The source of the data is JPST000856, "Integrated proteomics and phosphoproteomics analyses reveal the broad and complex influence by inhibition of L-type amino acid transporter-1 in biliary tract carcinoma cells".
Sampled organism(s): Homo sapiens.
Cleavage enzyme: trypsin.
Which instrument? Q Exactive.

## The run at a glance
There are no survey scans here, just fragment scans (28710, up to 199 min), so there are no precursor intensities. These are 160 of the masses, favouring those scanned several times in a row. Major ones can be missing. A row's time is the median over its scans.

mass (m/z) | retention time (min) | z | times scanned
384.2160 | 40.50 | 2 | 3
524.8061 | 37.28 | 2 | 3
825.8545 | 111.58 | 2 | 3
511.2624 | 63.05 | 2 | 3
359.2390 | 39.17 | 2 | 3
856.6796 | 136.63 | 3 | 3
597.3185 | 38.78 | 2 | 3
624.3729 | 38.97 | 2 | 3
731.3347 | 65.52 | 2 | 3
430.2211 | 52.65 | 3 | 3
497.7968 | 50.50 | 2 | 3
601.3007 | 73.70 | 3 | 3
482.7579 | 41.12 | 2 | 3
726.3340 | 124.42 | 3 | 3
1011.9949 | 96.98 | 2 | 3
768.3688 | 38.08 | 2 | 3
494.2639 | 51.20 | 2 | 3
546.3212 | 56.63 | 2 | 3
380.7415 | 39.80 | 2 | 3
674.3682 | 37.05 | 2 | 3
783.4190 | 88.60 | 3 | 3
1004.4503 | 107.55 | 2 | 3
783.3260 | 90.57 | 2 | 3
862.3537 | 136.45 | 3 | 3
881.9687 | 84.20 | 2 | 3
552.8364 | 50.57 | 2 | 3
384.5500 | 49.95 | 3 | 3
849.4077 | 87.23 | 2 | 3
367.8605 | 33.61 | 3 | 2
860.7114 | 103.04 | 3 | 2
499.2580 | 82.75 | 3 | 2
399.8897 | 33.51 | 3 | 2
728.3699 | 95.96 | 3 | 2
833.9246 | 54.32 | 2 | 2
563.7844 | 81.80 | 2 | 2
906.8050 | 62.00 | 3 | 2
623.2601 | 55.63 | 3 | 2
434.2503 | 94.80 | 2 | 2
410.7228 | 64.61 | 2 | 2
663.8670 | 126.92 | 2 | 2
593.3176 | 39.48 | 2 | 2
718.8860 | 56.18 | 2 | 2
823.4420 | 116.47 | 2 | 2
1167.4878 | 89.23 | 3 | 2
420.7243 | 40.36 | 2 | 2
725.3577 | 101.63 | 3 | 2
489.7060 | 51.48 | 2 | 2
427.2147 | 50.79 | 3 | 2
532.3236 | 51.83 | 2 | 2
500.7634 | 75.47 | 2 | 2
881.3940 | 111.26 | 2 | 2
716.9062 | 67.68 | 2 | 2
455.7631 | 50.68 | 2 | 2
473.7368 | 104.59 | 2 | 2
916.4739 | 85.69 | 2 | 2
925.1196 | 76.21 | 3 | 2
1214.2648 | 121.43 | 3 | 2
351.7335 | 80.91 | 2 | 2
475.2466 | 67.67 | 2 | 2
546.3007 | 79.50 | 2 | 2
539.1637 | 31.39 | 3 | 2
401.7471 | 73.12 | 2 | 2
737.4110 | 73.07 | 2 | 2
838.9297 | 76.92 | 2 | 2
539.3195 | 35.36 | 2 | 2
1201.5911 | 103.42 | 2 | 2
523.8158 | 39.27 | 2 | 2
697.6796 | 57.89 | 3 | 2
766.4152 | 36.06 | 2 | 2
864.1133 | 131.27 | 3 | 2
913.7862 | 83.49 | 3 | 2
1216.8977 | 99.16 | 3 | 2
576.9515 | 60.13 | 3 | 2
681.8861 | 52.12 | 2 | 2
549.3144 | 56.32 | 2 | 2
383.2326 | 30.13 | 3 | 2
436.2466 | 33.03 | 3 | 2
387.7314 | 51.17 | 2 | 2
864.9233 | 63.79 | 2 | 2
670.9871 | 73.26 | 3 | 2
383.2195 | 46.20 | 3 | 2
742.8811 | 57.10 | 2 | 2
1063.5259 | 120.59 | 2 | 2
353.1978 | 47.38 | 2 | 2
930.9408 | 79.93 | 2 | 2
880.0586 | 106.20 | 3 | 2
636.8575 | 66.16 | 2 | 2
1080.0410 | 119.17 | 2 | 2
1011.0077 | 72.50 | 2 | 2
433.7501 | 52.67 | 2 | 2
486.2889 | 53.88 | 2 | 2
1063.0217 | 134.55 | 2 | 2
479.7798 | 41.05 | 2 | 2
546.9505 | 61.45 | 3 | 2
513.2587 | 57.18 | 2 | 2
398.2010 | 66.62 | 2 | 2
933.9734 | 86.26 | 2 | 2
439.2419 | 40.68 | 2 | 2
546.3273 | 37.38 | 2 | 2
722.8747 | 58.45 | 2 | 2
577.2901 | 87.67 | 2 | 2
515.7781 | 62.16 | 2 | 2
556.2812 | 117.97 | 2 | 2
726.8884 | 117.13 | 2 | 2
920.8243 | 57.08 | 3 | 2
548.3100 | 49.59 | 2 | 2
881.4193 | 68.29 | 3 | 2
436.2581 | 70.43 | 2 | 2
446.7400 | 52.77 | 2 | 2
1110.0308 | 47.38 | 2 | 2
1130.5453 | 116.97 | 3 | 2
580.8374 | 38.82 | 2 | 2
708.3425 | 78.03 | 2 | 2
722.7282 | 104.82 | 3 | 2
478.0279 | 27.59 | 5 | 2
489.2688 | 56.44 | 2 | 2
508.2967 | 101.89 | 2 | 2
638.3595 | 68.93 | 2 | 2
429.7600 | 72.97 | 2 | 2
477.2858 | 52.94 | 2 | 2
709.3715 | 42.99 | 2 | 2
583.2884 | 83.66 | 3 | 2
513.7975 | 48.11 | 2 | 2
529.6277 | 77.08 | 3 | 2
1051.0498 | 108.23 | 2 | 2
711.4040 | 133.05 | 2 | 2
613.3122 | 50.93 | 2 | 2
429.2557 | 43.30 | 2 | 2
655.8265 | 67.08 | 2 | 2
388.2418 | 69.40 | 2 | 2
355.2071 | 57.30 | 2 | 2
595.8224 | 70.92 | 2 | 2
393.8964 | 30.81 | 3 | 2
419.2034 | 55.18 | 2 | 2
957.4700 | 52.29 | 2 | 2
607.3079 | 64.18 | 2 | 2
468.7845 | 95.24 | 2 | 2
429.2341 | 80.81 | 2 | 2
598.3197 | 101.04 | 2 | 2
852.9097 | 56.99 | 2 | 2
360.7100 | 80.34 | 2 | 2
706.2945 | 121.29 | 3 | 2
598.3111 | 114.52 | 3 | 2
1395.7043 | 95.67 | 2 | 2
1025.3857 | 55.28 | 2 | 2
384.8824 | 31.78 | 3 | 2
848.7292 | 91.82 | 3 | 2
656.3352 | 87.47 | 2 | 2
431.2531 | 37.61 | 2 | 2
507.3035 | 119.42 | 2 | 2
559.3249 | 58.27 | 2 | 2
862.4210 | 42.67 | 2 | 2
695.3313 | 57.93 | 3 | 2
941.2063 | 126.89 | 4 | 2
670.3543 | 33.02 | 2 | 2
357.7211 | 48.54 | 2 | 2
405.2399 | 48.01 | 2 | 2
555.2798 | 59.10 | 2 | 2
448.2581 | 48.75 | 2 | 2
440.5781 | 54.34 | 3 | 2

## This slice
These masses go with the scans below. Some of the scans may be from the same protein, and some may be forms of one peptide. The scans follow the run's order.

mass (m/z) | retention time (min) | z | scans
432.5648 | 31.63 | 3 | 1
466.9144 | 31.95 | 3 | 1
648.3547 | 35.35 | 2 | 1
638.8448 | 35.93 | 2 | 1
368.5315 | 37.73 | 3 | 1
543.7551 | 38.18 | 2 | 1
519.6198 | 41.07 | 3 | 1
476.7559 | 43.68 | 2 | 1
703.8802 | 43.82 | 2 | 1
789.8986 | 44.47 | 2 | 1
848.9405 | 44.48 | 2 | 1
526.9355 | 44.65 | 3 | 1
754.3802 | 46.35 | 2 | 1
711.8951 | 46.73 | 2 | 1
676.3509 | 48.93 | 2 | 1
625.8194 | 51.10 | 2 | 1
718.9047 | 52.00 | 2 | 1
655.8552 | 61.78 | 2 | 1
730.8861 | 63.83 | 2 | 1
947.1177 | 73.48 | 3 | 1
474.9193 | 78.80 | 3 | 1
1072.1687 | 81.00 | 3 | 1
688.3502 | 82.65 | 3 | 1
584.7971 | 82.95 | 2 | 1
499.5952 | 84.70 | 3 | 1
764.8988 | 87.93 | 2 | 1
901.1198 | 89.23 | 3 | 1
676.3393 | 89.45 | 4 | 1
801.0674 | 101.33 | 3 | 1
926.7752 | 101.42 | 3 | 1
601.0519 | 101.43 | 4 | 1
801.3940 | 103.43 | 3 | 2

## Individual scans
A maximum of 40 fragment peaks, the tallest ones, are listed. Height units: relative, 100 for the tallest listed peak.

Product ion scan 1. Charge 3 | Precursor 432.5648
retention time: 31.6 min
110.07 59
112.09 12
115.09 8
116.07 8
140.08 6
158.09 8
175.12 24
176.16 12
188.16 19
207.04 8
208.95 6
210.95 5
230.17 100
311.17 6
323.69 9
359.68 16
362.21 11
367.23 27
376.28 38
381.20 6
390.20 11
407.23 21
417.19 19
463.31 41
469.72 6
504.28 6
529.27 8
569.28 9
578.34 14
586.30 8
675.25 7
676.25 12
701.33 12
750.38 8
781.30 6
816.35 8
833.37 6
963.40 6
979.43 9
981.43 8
Explained peaks:
112.09	Imm-R-NH3
230.17	cleaved tag
359.68	b(4)^2+
362.21	a(1)
376.28	y(1)
390.20	b(1)
417.19	b(5)^2+
463.31	y(2)
529.27	b(2)-NH3
578.34	y(3)
586.30	b(3)-NH3
701.33	b(4)-NH3
750.38	y(5)
816.35	b(5)-NH3
833.37	b(5)
Proposed sequence: [TMT6plex]-C[Carbamidomethyl]RGDDSK[TMT6plex], confident

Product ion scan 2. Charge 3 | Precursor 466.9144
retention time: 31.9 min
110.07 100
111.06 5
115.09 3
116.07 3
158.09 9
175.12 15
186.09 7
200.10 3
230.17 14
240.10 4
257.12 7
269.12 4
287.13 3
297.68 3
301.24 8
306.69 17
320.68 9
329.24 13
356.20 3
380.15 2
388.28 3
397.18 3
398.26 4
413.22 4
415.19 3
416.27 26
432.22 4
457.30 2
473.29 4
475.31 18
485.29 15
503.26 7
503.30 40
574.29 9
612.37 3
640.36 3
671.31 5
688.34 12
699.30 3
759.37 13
Explained peaks:
110.07	Imm-H
158.09	y(1)-NH3
175.12	y(1)
186.09	internal-AN
200.10	internal-AQ
230.17	cleaved tag
257.12	internal-ANA
287.13	y(2)-NH3
301.24	a(1)
320.68	b(4)^2+
329.24	b(1)
356.20	b(5)^2+
388.28	a(2)
398.26	b(2)-H2O
413.22	b(6)^2+
415.19	y(3)-NH3
416.27	b(2)
432.22	y(3)
475.31	a(3)
485.29	b(3)-H2O
503.26	y(4)
503.30	b(3)
574.29	y(5)
612.37	a(4)
640.36	b(4)
671.31	y(6)-NH3
688.34	y(6)
759.37	y(7)
Proposed sequence: [TMT6plex]-VSSHANAAQER, confident

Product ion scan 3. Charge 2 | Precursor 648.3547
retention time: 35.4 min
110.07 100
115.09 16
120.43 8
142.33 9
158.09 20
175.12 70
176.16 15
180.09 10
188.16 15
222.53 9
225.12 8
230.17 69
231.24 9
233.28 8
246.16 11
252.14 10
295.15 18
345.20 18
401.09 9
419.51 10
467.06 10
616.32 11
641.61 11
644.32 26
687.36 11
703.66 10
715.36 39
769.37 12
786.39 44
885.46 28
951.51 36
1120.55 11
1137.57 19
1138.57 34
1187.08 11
Explained peaks:
110.07	Imm-H
158.09	y(1)-NH3
175.12	y(1)
230.17	cleaved tag
295.15	y(2)-NH3
345.20	b(1)
616.32	a(4)
644.32	b(4)
687.36	a(5)
715.36	b(5)
769.37	b(6)-NH3
786.39	b(6)
885.46	b(7)
951.51	y(9)
Proposed sequence: [TMT6plex]-N[Deamidated]GQNAAVVHR, confident

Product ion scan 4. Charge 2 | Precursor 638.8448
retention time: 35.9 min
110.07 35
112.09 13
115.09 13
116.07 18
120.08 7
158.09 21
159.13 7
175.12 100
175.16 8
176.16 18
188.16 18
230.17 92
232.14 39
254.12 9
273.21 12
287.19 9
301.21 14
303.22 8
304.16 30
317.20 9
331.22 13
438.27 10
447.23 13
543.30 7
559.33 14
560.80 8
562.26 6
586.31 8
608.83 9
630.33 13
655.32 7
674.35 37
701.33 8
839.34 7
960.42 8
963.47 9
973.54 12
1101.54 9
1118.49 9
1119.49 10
Explained peaks:
112.09	Imm-R-NH3
158.09	y(1)-NH3
175.12	y(1)
230.17	cleaved tag
303.22	a(1)
331.22	b(1)
559.33	b(3)
586.31	y(5)-NH3
630.33	precursor-NH3^2+
674.35	b(4)
701.33	y(6)-NH3
Proposed sequence: [TMT6plex]-TLDDSANRR, confident

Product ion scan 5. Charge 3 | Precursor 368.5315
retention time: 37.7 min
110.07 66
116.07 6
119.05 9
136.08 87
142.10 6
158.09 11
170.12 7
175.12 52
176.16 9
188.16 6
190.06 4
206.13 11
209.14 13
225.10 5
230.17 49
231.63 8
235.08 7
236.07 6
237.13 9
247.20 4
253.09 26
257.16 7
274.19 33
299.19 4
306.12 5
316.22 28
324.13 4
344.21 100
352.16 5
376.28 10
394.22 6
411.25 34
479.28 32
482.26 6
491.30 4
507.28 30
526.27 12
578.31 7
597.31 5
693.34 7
Explained peaks:
110.07	Imm-H
136.08	Imm-Y
158.09	y(1)-NH3
175.12	y(1)
206.13	y(3)^2+
209.14	internal-HV-CO
225.10	internal-DH-CO
230.17	cleaved tag
237.13	internal-HV
253.09	internal-DH
257.16	y(2)-NH3
274.19	y(2)
316.22	a(1)
324.13	internal-ADH
344.21	b(1)
352.16	internal-DHV
394.22	y(3)-NH3
411.25	y(3)
479.28	a(2)
507.28	b(2)
526.27	y(4)
578.31	b(3)
597.31	y(5)
693.34	b(4)
Proposed sequence: [TMT6plex]-NYADHVR, confident

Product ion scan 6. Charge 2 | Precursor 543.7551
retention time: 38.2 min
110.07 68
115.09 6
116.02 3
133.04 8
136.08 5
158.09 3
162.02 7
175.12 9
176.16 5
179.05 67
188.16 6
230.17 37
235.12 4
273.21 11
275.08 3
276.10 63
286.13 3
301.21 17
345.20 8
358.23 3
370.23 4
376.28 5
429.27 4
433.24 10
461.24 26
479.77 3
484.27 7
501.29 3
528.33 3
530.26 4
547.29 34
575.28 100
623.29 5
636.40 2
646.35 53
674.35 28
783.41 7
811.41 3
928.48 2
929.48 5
Explained peaks:
110.07	Imm-H
133.04	Imm-C(cam)
179.05	y(1)
230.17	cleaved tag
235.12	internal-HP
273.21	a(1)
275.08	internal-C[Carbamidomethyl]N
276.10	y(2)
301.21	b(1)
433.24	a(2)
461.24	b(2)
547.29	a(3)
575.28	b(3)
646.35	a(4)
674.35	b(4)
783.41	a(5)
811.41	b(5)
Proposed sequence: [TMT6plex]-AC[Carbamidomethyl]NVHPC[Carbamidomethyl], confident

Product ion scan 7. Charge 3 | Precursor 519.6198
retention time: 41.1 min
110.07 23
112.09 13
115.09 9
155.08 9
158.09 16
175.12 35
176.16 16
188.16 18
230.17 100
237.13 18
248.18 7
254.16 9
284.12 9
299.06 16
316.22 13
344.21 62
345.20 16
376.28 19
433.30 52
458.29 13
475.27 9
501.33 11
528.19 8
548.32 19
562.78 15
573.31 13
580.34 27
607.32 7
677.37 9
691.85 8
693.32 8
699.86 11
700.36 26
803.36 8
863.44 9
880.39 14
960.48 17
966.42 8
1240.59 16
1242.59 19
Explained peaks:
112.09	Imm-R-NH3
230.17	cleaved tag
284.12	internal-PGE
316.22	a(1)
344.21	b(1)
376.28	y(1)
433.30	y(2)
528.19	internal-PGEEN[Deamidated]
548.32	y(3)
562.78	b(8)^2+
580.34	b(3)-NH3
607.32	y(9)^2+
677.37	y(4)
960.48	y(7)
Proposed sequence: [TMT6plex]-NPRPGEEN[Deamidated]GK[TMT6plex], confident

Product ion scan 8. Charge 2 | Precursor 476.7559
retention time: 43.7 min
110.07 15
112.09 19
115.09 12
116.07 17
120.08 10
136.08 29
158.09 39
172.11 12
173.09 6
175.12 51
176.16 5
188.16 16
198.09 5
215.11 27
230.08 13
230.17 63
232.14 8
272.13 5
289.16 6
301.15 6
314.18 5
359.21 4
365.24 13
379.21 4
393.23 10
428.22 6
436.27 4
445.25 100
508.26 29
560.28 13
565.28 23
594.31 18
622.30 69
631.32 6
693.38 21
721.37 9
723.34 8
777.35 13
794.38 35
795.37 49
Explained peaks:
112.09	Imm-R-NH3
136.08	Imm-Y
158.09	y(1)-NH3
175.12	y(1)
215.11	y(2)-NH3
230.08	internal-N[Deamidated]GG
230.17	cleaved tag
232.14	y(2)
314.18	y(3)-NH3
365.24	a(1)
393.23	b(1)
428.22	y(5)-NH3
445.25	y(5)
508.26	b(2)
560.28	y(6)
565.28	b(3)
594.31	a(4)
622.30	b(4)
693.38	a(5)
721.37	b(5)
Proposed sequence: [TMT6plex]-YN[Deamidated]GGVGR, confident

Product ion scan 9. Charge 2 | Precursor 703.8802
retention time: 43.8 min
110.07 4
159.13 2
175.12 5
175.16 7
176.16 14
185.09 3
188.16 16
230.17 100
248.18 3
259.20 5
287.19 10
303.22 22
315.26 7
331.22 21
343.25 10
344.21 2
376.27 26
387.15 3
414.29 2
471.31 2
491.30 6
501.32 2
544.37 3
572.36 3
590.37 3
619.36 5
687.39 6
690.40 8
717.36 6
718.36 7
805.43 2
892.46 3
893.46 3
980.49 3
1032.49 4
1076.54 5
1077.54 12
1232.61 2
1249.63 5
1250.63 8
Explained peaks:
230.17	cleaved tag
303.22	a(1)
331.22	b(1)
376.27	y(1)
387.15	internal-PSSD
491.30	y(2)
619.36	y(3)
690.40	y(4)
717.36	b(5)
805.43	y(5)
892.46	y(6)
893.46	y(6) iso1
1076.54	y(8)
Proposed sequence: [TMT6plex]-TPSSDAQDK[TMT6plex], confident

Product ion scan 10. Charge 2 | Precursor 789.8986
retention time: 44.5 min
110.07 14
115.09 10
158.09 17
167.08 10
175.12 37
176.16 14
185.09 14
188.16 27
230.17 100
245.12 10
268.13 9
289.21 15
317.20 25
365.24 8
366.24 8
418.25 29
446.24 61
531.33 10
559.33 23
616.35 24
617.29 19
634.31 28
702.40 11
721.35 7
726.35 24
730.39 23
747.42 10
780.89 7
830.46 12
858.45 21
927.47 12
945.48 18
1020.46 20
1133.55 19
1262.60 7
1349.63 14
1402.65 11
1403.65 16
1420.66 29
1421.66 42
Explained peaks:
158.09	y(1)-NH3
167.08	internal-SP-H2O
175.12	y(1)
185.09	internal-SP
230.17	cleaved tag
245.12	y(2)-NH3
289.21	a(1)
317.20	b(1)
418.25	a(2)
446.24	b(2)
531.33	a(3)
559.33	b(3)
616.35	b(4)
617.29	y(6)-NH3
634.31	y(6)
702.40	a(5)
721.35	y(7)
730.39	b(5)
780.89	precursor-H2O^2+
830.46	a(6)
858.45	b(6)
927.47	b(7)-H2O
945.48	b(7)
1020.46	y(10)
1133.55	y(11)
1262.60	y(12)
Proposed sequence: [TMT6plex]-SELGNQSPSTSSR, confident

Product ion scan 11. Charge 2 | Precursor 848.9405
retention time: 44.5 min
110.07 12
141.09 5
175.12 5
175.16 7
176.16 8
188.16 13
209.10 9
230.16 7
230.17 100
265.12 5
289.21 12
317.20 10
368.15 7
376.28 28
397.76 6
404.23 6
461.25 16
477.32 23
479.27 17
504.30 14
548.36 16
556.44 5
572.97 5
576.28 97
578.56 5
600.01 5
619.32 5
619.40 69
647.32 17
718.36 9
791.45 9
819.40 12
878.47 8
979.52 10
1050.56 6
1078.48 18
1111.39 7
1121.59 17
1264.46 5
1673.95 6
Explained peaks:
230.17	cleaved tag
289.21	a(1)
317.20	b(1)
376.28	y(1)
404.23	b(2)
461.25	b(3)
477.32	y(2)
548.36	y(3)
576.28	b(4)
619.32	a(5)
619.40	y(4)
647.32	b(5)
718.36	b(6)
791.45	y(6)
819.40	b(7)
878.47	y(7)
979.52	y(8)
1050.56	y(9)
1078.48	b(10)
1121.59	y(10)
Proposed sequence: [TMT6plex]-SSGN[Deamidated]AATSGN[Deamidated]AATK[TMT6plex], confident

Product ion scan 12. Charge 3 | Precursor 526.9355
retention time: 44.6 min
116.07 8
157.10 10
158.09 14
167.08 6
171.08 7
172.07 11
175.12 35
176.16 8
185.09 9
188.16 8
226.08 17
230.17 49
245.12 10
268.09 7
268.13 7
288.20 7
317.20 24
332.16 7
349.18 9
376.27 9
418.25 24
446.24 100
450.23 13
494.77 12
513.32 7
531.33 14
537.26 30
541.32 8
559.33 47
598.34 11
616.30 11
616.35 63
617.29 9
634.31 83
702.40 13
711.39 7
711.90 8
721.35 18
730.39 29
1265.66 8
Same neutral mass as scan 10, at another charge and at about the same time. Shared peaks include scan 10's b(1), b(2), b(3), b(4), b(5), y(1), y(6) and y(7).
Explained peaks:
157.10	internal-SP-CO
158.09	y(1)-NH3
167.08	internal-SP-H2O
172.07	internal-GN
175.12	y(1)
185.09	internal-SP
230.17	cleaved tag
245.12	y(2)-NH3
317.20	b(1)
332.16	y(3)-NH3
349.18	y(3)
418.25	a(2)
446.24	b(2)
450.23	y(4)
531.33	a(3)
537.26	y(5)
541.32	b(3)-H2O
559.33	b(3)
598.34	b(4)-H2O
616.30	y(6)-H2O
616.35	b(4)
617.29	y(6)-NH3
634.31	y(6)
702.40	a(5)
721.35	y(7)
730.39	b(5)
Proposed sequence: [TMT6plex]-SELGNQSPSTSSR, confident

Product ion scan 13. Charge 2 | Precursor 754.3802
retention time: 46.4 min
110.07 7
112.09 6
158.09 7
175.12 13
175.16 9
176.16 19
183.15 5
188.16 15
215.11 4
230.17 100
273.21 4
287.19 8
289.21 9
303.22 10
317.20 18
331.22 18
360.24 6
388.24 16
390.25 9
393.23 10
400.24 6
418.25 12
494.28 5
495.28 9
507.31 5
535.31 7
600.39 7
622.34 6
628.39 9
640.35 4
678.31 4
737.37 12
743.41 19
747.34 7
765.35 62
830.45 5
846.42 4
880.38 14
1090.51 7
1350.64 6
Explained peaks:
112.09	Imm-R-NH3
158.09	y(1)-NH3
175.12	y(1)
215.11	y(2)-NH3
230.17	cleaved tag
303.22	a(1)
331.22	b(1)
390.25	a(2)
400.24	b(2)-H2O
418.25	b(2)
600.39	a(4)
628.39	b(4)
678.31	y(7)
743.41	b(5)
747.34	y(8)-H2O
765.35	y(8)
830.45	b(6)
880.38	y(9)
1090.51	y(11)
Proposed sequence: [TMT6plex]-TSPLN[Deamidated]SSGSSQGR, confident

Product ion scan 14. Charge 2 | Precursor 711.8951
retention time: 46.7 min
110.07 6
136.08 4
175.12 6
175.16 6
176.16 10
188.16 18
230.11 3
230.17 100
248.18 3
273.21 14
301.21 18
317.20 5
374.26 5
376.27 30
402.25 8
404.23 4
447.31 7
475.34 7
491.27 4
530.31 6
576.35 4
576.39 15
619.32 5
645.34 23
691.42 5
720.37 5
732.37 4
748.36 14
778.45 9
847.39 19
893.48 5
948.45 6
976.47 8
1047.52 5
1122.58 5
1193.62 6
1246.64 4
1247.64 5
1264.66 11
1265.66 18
Explained peaks:
230.11	internal-TQ
230.17	cleaved tag
273.21	a(1)
301.21	b(1)
374.26	a(2)
376.27	y(1)
402.25	b(2)
475.34	y(2)
530.31	b(3)
576.39	y(3)
645.34	b(4)
691.42	y(4)
732.37	b(5)
778.45	y(5)
847.39	b(6)
893.48	y(6)
948.45	b(7)
1047.52	b(8)
1122.58	y(8)
Proposed sequence: [TMT6plex]-ATQDSDTVK[TMT6plex], confident

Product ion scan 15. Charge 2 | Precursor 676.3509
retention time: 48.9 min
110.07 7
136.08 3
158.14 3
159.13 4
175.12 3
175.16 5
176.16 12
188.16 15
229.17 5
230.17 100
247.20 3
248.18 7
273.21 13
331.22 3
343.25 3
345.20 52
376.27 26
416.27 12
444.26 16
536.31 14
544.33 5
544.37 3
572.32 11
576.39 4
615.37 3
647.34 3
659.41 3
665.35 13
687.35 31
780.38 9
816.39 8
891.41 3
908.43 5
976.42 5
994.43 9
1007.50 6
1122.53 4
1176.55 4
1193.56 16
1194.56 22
Explained peaks:
230.17	cleaved tag
345.20	b(1)
376.27	y(1)
416.27	a(2)
444.26	b(2)
536.31	y(2)
544.33	a(3)
572.32	b(3)
647.34	y(3)-H2O
665.35	y(3)
687.35	b(4)
780.38	y(4)
816.39	b(5)
891.41	y(5)-NH3
908.43	y(5)
976.42	b(6)
1007.50	y(6)
Proposed sequence: [TMT6plex]-DVQDEC[Carbamidomethyl]K[TMT6plex], confident

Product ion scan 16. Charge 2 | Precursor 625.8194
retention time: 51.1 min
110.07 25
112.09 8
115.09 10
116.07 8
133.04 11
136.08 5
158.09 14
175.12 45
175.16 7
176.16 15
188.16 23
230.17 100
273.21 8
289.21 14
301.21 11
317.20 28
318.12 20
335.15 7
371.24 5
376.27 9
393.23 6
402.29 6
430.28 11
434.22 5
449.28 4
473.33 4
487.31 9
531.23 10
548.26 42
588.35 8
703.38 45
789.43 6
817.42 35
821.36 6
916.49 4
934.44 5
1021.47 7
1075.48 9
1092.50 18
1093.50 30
Explained peaks:
112.09	Imm-R-NH3
133.04	Imm-C(cam)
158.09	y(1)-NH3
175.12	y(1)
230.17	cleaved tag
289.21	a(1)
317.20	b(1)
318.12	y(2)-NH3
335.15	y(2)
402.29	a(2)
430.28	b(2)
434.22	y(3)
487.31	b(3)
531.23	y(4)-NH3
548.26	y(4)
588.35	b(4)
703.38	b(5)
789.43	a(6)
817.42	b(6)
821.36	y(7)
916.49	b(7)
934.44	y(8)
Proposed sequence: [TMT6plex]-SIGTDNVC[Carbamidomethyl]R, confident

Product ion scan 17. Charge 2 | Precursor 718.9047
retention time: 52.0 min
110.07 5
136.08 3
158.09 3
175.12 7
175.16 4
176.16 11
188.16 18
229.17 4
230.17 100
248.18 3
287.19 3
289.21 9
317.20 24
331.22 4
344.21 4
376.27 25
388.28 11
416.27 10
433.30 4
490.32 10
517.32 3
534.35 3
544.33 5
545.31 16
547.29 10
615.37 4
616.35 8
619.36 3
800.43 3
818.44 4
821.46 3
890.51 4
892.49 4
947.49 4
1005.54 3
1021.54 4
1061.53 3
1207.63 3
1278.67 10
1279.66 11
Explained peaks:
230.17	cleaved tag
289.21	a(1)
317.20	b(1)
376.27	y(1)
388.28	a(2)
416.27	b(2)
490.32	y(2)
517.32	a(3)
545.31	b(3)
616.35	b(4)
619.36	y(3)
800.43	b(6)-H2O
818.44	b(6)
821.46	y(5)
892.49	y(6)
947.49	b(7)
1021.54	y(7)
1061.53	b(8)
Proposed sequence: [TMT6plex]-SVQ[Deamidated]ATTENK[TMT6plex], confident

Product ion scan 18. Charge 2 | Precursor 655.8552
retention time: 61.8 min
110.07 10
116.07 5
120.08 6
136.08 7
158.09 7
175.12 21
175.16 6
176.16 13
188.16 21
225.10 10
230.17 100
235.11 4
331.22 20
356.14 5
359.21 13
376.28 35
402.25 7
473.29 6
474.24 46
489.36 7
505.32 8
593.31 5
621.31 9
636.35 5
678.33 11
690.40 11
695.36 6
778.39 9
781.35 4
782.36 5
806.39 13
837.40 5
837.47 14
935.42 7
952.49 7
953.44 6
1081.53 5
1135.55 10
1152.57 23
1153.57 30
Explained peaks:
120.08	Imm-F
230.17	cleaved tag
331.22	a(1)
359.21	b(1)
376.28	y(1)
474.24	b(2)
505.32	y(2)
593.31	a(3)
621.31	b(3)
678.33	b(4)
690.40	y(4)
778.39	a(5)
806.39	b(5)
837.47	y(5)
935.42	b(6)
952.49	y(6)
Proposed sequence: [TMT6plex]-EDFGQEK[TMT6plex], confident

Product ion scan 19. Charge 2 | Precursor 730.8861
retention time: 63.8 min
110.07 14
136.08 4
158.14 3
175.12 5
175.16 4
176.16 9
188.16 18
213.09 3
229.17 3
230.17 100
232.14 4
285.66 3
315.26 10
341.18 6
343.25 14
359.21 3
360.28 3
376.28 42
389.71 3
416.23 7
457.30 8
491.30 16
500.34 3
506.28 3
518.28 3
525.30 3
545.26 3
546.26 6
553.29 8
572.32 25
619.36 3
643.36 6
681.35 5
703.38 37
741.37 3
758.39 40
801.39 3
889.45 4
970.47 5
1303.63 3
Explained peaks:
213.09	internal-DP
230.17	cleaved tag
315.26	a(1)
343.25	b(1)
376.28	y(1)
457.30	b(2)
491.30	y(2)
572.32	b(3)
643.36	b(4)
703.38	y(4)
741.37	b(5)-NH3
758.39	b(5)
889.45	y(6)
970.47	b(7)
Proposed sequence: [TMT6plex]-LNDADPDDK[TMT6plex], confident

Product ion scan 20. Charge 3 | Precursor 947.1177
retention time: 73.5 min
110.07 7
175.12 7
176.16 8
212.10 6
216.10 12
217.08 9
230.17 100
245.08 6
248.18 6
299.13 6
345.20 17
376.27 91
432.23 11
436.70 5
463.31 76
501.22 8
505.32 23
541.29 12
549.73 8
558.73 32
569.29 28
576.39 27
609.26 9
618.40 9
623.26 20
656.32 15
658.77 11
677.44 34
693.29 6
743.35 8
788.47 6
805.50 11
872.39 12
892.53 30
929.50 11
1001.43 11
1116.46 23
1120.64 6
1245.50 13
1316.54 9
Explained peaks:
110.07	Imm-H
216.10	internal-SQ
217.08	internal-SE
230.17	cleaved tag
245.08	internal-ED
345.20	b(1)
376.27	y(1)
432.23	b(2)
436.70	b(6)^2+
463.31	y(2)
501.22	b(7)^2+
541.29	a(3)
549.73	b(8)-H2O^2+
558.73	b(8)^2+
569.29	b(3)
576.39	y(3)
623.26	b(9)^2+
656.32	b(4)
658.77	b(10)^2+
677.44	y(4)
693.29	b(11)-H2O^2+
743.35	b(5)
788.47	y(5)-NH3
805.50	y(5)
872.39	b(6)
892.53	y(6)
1001.43	b(7)
1116.46	b(8)
1120.64	y(8)
1245.50	b(9)
1316.54	b(10)
Proposed sequence: [TMT6plex]-DSHSSEEDEASSQTDLSQTISK[TMT6plex], confident

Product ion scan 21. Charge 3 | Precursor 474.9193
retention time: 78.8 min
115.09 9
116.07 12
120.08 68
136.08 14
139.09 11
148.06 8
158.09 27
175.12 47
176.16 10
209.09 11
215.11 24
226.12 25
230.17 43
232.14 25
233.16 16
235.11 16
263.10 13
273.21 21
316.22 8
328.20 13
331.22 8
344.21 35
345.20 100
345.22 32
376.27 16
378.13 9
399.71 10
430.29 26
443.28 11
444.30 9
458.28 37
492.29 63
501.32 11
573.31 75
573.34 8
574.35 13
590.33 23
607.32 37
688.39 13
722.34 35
Explained peaks:
120.08	Imm-F
158.09	y(1)-NH3
175.12	y(1)
215.11	y(2)-NH3
230.17	cleaved tag
232.14	y(2)
328.20	y(3)-NH3
345.22	y(3)
378.13	internal-DDF
399.71	b(5)-H2O^2+
492.29	y(4)
607.32	y(5)
722.34	y(6)
Proposed sequence: DLDK[TMT6plex]DDFLGR, confident

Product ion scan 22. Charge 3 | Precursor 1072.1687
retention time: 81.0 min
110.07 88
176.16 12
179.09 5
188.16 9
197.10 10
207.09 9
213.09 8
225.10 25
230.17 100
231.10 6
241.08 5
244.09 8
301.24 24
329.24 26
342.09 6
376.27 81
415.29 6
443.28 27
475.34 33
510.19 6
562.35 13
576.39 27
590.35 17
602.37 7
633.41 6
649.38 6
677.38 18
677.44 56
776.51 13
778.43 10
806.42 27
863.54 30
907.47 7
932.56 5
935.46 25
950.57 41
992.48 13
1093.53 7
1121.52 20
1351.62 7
Explained peaks:
110.07	Imm-H
197.10	internal-SH-CO
207.09	internal-SH-H2O
213.09	internal-ET-H2O
225.10	internal-SH
230.17	cleaved tag
231.10	internal-ET
244.09	internal-DQ
301.24	a(1)
329.24	b(1)
376.27	y(1)
415.29	a(2)
443.28	b(2)
475.34	y(2)
562.35	a(3)
576.39	y(3)
590.35	b(3)
649.38	a(4)
677.38	b(4)
677.44	y(4)
776.51	y(5)
778.43	a(5)
806.42	b(5)
863.54	y(6)
907.47	a(6)
932.56	y(7)-H2O
935.46	b(6)
950.57	y(7)
992.48	b(7)
1093.53	a(8)
1121.52	b(8)
1351.62	b(10)
Proposed sequence: [TMT6plex]-VNFSEEGETEEDDQDSSHSSVTTVK[TMT6plex], confident

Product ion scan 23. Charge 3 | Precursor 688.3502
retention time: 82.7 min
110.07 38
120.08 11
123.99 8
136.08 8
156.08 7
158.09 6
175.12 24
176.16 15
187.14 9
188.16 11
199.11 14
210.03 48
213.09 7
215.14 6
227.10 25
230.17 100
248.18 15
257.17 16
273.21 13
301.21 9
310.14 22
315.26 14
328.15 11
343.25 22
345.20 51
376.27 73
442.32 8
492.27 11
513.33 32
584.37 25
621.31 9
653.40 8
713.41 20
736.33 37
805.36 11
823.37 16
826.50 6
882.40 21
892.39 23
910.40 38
Explained peaks:
110.07	Imm-H
120.08	Imm-F
187.14	internal-TL-CO
199.11	internal-PE-CO
215.14	internal-TL
227.10	internal-PE
230.17	cleaved tag
257.17	y(2)^2+
310.14	internal-PET-H2O
328.15	internal-PET
345.20	b(1)
376.27	y(1)
492.27	b(2)
513.33	y(2)
584.37	y(3)
621.31	b(3)
713.41	y(4)
736.33	b(4)
805.36	b(5)-H2O
823.37	b(5)
826.50	y(5)
882.40	a(6)
892.39	b(6)-H2O
910.40	b(6)
Proposed sequence: [TMT6plex]-N[Deamidated]FEDSSPETLEAHK[TMT6plex], confident

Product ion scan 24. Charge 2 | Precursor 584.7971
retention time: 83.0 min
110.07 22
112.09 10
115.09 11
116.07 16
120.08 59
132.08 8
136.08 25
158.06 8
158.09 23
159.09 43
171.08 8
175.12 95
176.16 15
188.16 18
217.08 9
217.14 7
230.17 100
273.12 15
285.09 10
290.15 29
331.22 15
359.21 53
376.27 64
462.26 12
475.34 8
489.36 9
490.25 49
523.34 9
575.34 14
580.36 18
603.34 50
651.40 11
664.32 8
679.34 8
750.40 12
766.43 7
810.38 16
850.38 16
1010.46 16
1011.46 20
Explained peaks:
112.09	Imm-R-NH3
120.08	Imm-F
158.09	y(1)-NH3
175.12	y(1)
230.17	cleaved tag
273.12	y(2)-NH3
290.15	y(2)
331.22	a(1)
359.21	b(1)
462.26	a(2)
490.25	b(2)
575.34	a(3)
603.34	b(3)
679.34	y(5)
750.40	b(4)
810.38	y(6)
Proposed sequence: [TMT6plex]-EMLFEDR, confident

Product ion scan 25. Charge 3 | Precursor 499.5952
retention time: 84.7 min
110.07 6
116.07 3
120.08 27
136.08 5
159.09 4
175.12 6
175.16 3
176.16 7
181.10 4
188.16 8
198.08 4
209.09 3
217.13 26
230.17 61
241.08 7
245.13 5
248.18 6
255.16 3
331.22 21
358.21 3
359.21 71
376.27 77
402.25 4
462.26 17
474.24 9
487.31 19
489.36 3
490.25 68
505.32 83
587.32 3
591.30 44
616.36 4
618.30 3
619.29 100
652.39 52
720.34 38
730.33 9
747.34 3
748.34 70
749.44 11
Explained peaks:
120.08	Imm-F
217.13	internal-PF-CO
230.17	cleaved tag
245.13	internal-PF
331.22	a(1)
359.21	b(1)
376.27	y(1)
462.26	a(2)
487.31	y(2)-H2O
490.25	b(2)
505.32	y(2)
591.30	a(3)
619.29	b(3)
652.39	y(3)
720.34	a(4)
730.33	b(4)-H2O
748.34	b(4)
749.44	y(4)
Proposed sequence: [TMT6plex]-EMEEPFEK[TMT6plex], confident

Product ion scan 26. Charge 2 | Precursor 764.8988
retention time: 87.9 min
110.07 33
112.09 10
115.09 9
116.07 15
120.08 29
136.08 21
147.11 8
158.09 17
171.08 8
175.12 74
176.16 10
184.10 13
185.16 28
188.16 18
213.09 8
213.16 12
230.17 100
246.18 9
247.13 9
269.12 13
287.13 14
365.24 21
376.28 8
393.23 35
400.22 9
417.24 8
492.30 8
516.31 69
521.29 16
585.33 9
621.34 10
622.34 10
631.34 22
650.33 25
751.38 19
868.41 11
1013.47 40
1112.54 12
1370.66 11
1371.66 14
Explained peaks:
112.09	Imm-R-NH3
120.08	Imm-F
136.08	Imm-Y
158.09	y(1)-NH3
175.12	y(1)
185.16	internal-VI-CO
213.16	internal-VI
230.17	cleaved tag
287.13	y(2)-NH3
365.24	a(1)
393.23	b(1)
400.22	y(3)-NH3
417.24	y(3)
516.31	y(4)
521.29	b(2)
622.34	a(3)
631.34	y(5)
650.33	b(3)
751.38	b(4)
1013.47	b(6)
1112.54	b(7)
Proposed sequence: [TMT6plex]-YQETFN[Deamidated]VIER, confident

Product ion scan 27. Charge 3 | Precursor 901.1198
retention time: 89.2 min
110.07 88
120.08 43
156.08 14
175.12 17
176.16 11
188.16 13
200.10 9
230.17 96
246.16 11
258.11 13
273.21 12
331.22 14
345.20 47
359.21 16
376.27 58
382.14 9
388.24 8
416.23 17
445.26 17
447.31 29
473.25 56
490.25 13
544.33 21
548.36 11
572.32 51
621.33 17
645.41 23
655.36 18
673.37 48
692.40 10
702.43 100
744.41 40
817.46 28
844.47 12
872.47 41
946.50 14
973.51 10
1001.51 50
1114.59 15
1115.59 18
Explained peaks:
110.07	Imm-H
120.08	Imm-F
200.10	internal-AQ
230.17	cleaved tag
258.11	internal-QE
345.20	b(1)
376.27	y(1)
382.14	internal-HED
445.26	a(2)
447.31	y(2)
473.25	b(2)
544.33	a(3)
548.36	y(3)
572.32	b(3)
645.41	y(4)
655.36	b(4)-H2O
673.37	b(4)
702.43	y(5)
744.41	b(5)
817.46	y(6)
844.47	a(6)
872.47	b(6)
946.50	y(7)
973.51	a(7)
1001.51	b(7)
1114.59	b(8)
1115.59	b(8) iso1
Proposed sequence: [TMT6plex]-DQVTAQEIFQDNHEDGPTAK[TMT6plex], confident

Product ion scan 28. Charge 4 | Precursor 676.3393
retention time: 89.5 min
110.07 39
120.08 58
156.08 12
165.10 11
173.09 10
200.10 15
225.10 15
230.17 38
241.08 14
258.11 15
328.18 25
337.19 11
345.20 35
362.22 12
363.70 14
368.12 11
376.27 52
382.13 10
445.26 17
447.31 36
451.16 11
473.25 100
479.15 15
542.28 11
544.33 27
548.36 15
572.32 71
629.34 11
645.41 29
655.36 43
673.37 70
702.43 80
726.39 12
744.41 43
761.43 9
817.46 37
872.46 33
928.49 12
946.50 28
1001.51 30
Against scan 27, the neutral mass is about 0.99 Da heavier. Shared peaks include that scan's b(7), y(1), y(2), y(3), y(4), y(5), y(6) and y(7).
Explained peaks:
110.07	Imm-H
120.08	Imm-F
173.09	internal-TA
200.10	internal-AQ
230.17	cleaved tag
258.11	internal-QE
345.20	b(1)
368.12	internal-DN[Deamidated]H
376.27	y(1)
382.13	internal-N[Deamidated]HE
445.26	a(2)
447.31	y(2)
473.25	b(2)
542.28	y(8)^2+
544.33	a(3)
548.36	y(3)
572.32	b(3)
645.41	y(4)
655.36	b(4)-H2O
673.37	b(4)
702.43	y(5)
726.39	b(5)-H2O
744.41	b(5)
817.46	y(6)
872.46	b(6)
928.49	y(7)-H2O
946.50	y(7)
1001.51	b(7)
Proposed sequence: [TMT6plex]-DQVTAQEIFQDN[Deamidated]HEDGPTAK[TMT6plex], leaning; or [TMT6plex]-DQVTAQEIFQDNHEDGPTAK[TMT6plex] picked at isotope +1, doubtful; or [TMT6plex]-DQVTAQEIFQ[Deamidated]DNHEDGPTAK[TMT6plex], doubtful

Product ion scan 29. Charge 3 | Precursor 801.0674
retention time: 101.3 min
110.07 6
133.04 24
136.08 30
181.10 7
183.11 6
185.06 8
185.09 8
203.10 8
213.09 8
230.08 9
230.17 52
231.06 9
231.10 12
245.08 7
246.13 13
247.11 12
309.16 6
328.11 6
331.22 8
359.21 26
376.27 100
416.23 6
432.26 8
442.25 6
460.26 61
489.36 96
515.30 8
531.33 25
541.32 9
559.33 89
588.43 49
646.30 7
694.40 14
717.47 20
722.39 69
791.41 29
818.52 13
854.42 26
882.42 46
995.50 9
Explained peaks:
133.04	Imm-C(cam)
136.08	Imm-Y
203.10	internal-ET-CO
213.09	internal-ET-H2O
230.08	internal-ND
230.17	cleaved tag
231.06	internal-DD
231.10	internal-ET
245.08	internal-DE
331.22	a(1)
359.21	b(1)
376.27	y(1)
432.26	a(2)
442.25	b(2)-H2O
460.26	b(2)
489.36	y(2)
531.33	a(3)
541.32	b(3)-H2O
559.33	b(3)
588.43	y(3)
694.40	a(4)
717.47	y(4)
722.39	b(4)
818.52	y(5)
854.42	a(5)
882.42	b(5)
995.50	b(6)
Proposed sequence: [TMT6plex]-ETVYC[Carbamidomethyl]LNDDDETEVLK[TMT6plex], confident

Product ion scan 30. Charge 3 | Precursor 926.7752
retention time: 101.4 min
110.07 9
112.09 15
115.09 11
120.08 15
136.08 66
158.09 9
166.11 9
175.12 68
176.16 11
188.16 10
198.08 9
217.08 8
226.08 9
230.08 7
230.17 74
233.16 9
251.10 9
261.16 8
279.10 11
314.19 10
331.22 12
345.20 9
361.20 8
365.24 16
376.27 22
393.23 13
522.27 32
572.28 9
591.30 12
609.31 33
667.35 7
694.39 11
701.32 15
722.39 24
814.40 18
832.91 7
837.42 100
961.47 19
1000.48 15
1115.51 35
Explained peaks:
112.09	Imm-R-NH3
120.08	Imm-F
136.08	Imm-Y
158.09	y(1)-NH3
166.11	y(2)^2+
175.12	y(1)
217.08	internal-ES
230.08	internal-DN
230.17	cleaved tag
233.16	internal-LF-CO
251.10	internal-DY-CO
261.16	internal-LF
279.10	internal-DY
314.19	y(2)-NH3
331.22	y(2)
365.24	a(1)
393.23	b(1)
522.27	b(2)
572.28	y(4)-NH3
591.30	b(3)-H2O
609.31	b(3)
667.35	y(10)^2+
694.39	a(4)
701.32	y(5)-NH3
722.39	b(4)
814.40	y(6)-NH3
837.42	b(5)
961.47	y(7)-NH3
1000.48	b(6)
1115.51	b(7)
Proposed sequence: [TMT6plex]-YESLDYDNSENQLFLEEERR, confident

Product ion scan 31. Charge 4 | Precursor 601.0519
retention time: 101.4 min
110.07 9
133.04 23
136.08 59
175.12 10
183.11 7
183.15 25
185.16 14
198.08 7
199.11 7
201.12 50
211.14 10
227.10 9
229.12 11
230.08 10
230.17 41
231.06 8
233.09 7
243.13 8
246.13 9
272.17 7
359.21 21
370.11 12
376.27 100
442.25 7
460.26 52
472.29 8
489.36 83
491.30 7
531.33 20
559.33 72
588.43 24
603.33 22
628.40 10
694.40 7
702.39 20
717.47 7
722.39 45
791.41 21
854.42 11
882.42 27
The same neutral mass as scan 29, in a different charge state and at about the same time. Shared peaks include that scan's b(2), b(3), b(4), b(5), y(1), y(2), y(3) and y(4).
Explained peaks:
133.04	Imm-C(cam)
136.08	Imm-Y
183.11	internal-TV-H2O
201.12	internal-TV
229.12	internal-EV
230.08	internal-ND
230.17	cleaved tag
231.06	internal-DD
359.21	b(1)
376.27	y(1)
442.25	b(2)-H2O
460.26	b(2)
489.36	y(2)
531.33	a(3)
559.33	b(3)
588.43	y(3)
694.40	a(4)
717.47	y(4)
722.39	b(4)
854.42	a(5)
882.42	b(5)
Proposed sequence: [TMT6plex]-ETVYC[Carbamidomethyl]LNDDDETEVLK[TMT6plex], confident

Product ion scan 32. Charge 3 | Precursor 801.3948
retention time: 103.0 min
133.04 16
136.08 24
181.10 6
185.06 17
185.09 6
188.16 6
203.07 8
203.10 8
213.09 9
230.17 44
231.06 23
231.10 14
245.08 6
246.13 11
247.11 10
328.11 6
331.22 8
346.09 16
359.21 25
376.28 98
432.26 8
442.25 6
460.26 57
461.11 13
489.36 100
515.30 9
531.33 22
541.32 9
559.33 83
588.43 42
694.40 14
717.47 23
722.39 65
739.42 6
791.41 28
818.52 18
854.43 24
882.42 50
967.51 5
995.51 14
Relative to scan 29, this peptide measures about 0.98 Da heavier. Recurring here: scan 29's b(4), b(5), b(6), y(1), y(2), y(3), y(4) and y(5).
Explained peaks:
133.04	Imm-C(cam)
136.08	Imm-Y
203.07	internal-N[Deamidated]D-CO
203.10	internal-ET-CO
213.09	internal-ET-H2O
230.17	cleaved tag
231.06	internal-N[Deamidated]D
231.10	internal-ET
245.08	internal-DE
331.22	a(1)
346.09	internal-N[Deamidated]DD
359.21	b(1)
376.28	y(1)
432.26	a(2)
442.25	b(2)-H2O
460.26	b(2)
461.11	internal-N[Deamidated]DDD
489.36	y(2)
531.33	a(3)
541.32	b(3)-H2O
559.33	b(3)
588.43	y(3)
694.40	a(4)
717.47	y(4)
722.39	b(4)
818.52	y(5)
854.43	a(5)
882.42	b(5)
967.51	a(6)
995.51	b(6)
Proposed sequence: [TMT6plex]-ETVYC[Carbamidomethyl]LN[Deamidated]DDDETEVLK[TMT6plex], fairly confident; or [TMT6plex]-ETVYC[Carbamidomethyl]LNDDDETEVLK[TMT6plex] picked at isotope +1, doubtful

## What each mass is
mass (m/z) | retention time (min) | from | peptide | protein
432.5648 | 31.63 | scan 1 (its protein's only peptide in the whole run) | [TMT6plex]-C[Carbamidomethyl]RGDDSK[TMT6plex] | PLPP3 (rests on one peptide)
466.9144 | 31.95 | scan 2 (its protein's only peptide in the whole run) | [TMT6plex]-VSSHANAAQER | CAVIN3 (rests on one peptide)
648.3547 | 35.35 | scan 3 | [TMT6plex]-N[Deamidated]GQNAAVVHR | TOR1AIP1
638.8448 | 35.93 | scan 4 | [TMT6plex]-TLDDSANRR | ADSL
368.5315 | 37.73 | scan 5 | [TMT6plex]-NYADHVR | FAHD1
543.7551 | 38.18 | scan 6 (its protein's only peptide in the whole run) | [TMT6plex]-AC[Carbamidomethyl]NVHPC[Carbamidomethyl] | SPON1 (rests on one peptide)
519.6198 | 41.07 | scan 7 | [TMT6plex]-NPRPGEEN[Deamidated]GK[TMT6plex] | GUK1
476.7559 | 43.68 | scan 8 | [TMT6plex]-YN[Deamidated]GGVGR | RPL17
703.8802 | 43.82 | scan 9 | [TMT6plex]-TPSSDAQDK[TMT6plex] | TSNAX
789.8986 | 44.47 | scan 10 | [TMT6plex]-SELGNQSPSTSSR | TOR1AIP1
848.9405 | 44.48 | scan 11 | [TMT6plex]-SSGN[Deamidated]AATSGN[Deamidated]AATK[TMT6plex] | PAPOLA
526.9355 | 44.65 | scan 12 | [TMT6plex]-SELGNQSPSTSSR | TOR1AIP1
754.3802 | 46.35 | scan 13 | [TMT6plex]-TSPLN[Deamidated]SSGSSQGR | PAPOLA
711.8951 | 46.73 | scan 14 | [TMT6plex]-ATQDSDTVK[TMT6plex] | TOR1AIP1
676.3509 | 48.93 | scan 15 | [TMT6plex]-DVQDEC[Carbamidomethyl]K[TMT6plex] | FAHD1
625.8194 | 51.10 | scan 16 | [TMT6plex]-SIGTDNVC[Carbamidomethyl]R | IPO11
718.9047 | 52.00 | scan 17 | [TMT6plex]-SVQ[Deamidated]ATTENK[TMT6plex] | ECH1
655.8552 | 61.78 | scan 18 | [TMT6plex]-EDFGQEK[TMT6plex] | MAP1B
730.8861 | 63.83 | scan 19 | [TMT6plex]-LNDADPDDK[TMT6plex] | PRP4K
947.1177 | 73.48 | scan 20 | [TMT6plex]-DSHSSEEDEASSQTDLSQTISK[TMT6plex] | TOR1AIP1
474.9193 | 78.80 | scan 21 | DLDK[TMT6plex]DDFLGR | ESYT1
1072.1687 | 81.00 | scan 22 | [TMT6plex]-VNFSEEGETEEDDQDSSHSSVTTVK[TMT6plex] | TOR1AIP1
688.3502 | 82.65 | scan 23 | [TMT6plex]-N[Deamidated]FEDSSPETLEAHK[TMT6plex] | IPO11
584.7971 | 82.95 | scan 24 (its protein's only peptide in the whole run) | [TMT6plex]-EMLFEDR | RSBN1L (rests on one peptide)
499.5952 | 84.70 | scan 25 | [TMT6plex]-EMEEPFEK[TMT6plex] | ADSL
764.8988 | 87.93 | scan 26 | [TMT6plex]-YQETFN[Deamidated]VIER | ECH1
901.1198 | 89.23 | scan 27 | [TMT6plex]-DQVTAQEIFQDNHEDGPTAK[TMT6plex] | XRCC5
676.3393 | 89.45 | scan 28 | [TMT6plex]-DQVTAQEIFQDN[Deamidated]HEDGPTAK[TMT6plex] (modification uncertain) | XRCC5
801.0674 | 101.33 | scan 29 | [TMT6plex]-ETVYC[Carbamidomethyl]LNDDDETEVLK[TMT6plex] | XRCC5
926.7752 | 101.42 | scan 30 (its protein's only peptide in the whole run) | [TMT6plex]-YESLDYDNSENQLFLEEERR | CLCN7 (rests on one peptide)
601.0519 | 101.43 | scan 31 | [TMT6plex]-ETVYC[Carbamidomethyl]LNDDDETEVLK[TMT6plex] | XRCC5
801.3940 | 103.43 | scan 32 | [TMT6plex]-ETVYC[Carbamidomethyl]LN[Deamidated]DDDETEVLK[TMT6plex] | XRCC5

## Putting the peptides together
- Scans 3, 10, 12, 14, 20 and 22: 5 peptides of Torsin-1A-interacting protein 1 (TOR1AIP1, Q5JTV8). These scans cover residues 153-174, 212-236, 309-321, 450-458 and 471-480 of its 583 residues.
- Scans 4 and 25: 2 peptides of Adenylosuccinate lyase (ADSL, P30566). These scans cover residues 277-284 and 330-338 of its 484 residues.
- Scans 5 and 15: 2 peptides of Oxaloacetate tautomerase FAHD1, mitochondrial (FAHD1, Q6P587). These scans cover residues 23-29 and 104-110 of its 221 residues.
- Scans 11 and 13: 2 peptides of Poly(A) polymerase alpha (PAPOLA, P51003). These scans cover residues 544-556 and 628-641 of its 745 residues.
- Scans 16 and 23: 2 peptides of Importin-11 (IPO11, Q9UI26). These scans cover residues 255-263 and 338-351 of its 975 residues.
- Scans 17 and 26: 2 peptides of Delta(3,5)-Delta(2,4)-dienoyl-CoA isomerase, mitochondrial (ECH1, Q13011). These scans cover residues 149-158 and 310-318 of its 328 residues.
- Scans 27, 28, 29, 31 and 32: 2 peptides of X-ray repair cross-complementing protein 5 (XRCC5, P13010). These scans cover residues 292-307 and 546-565 of its 732 residues.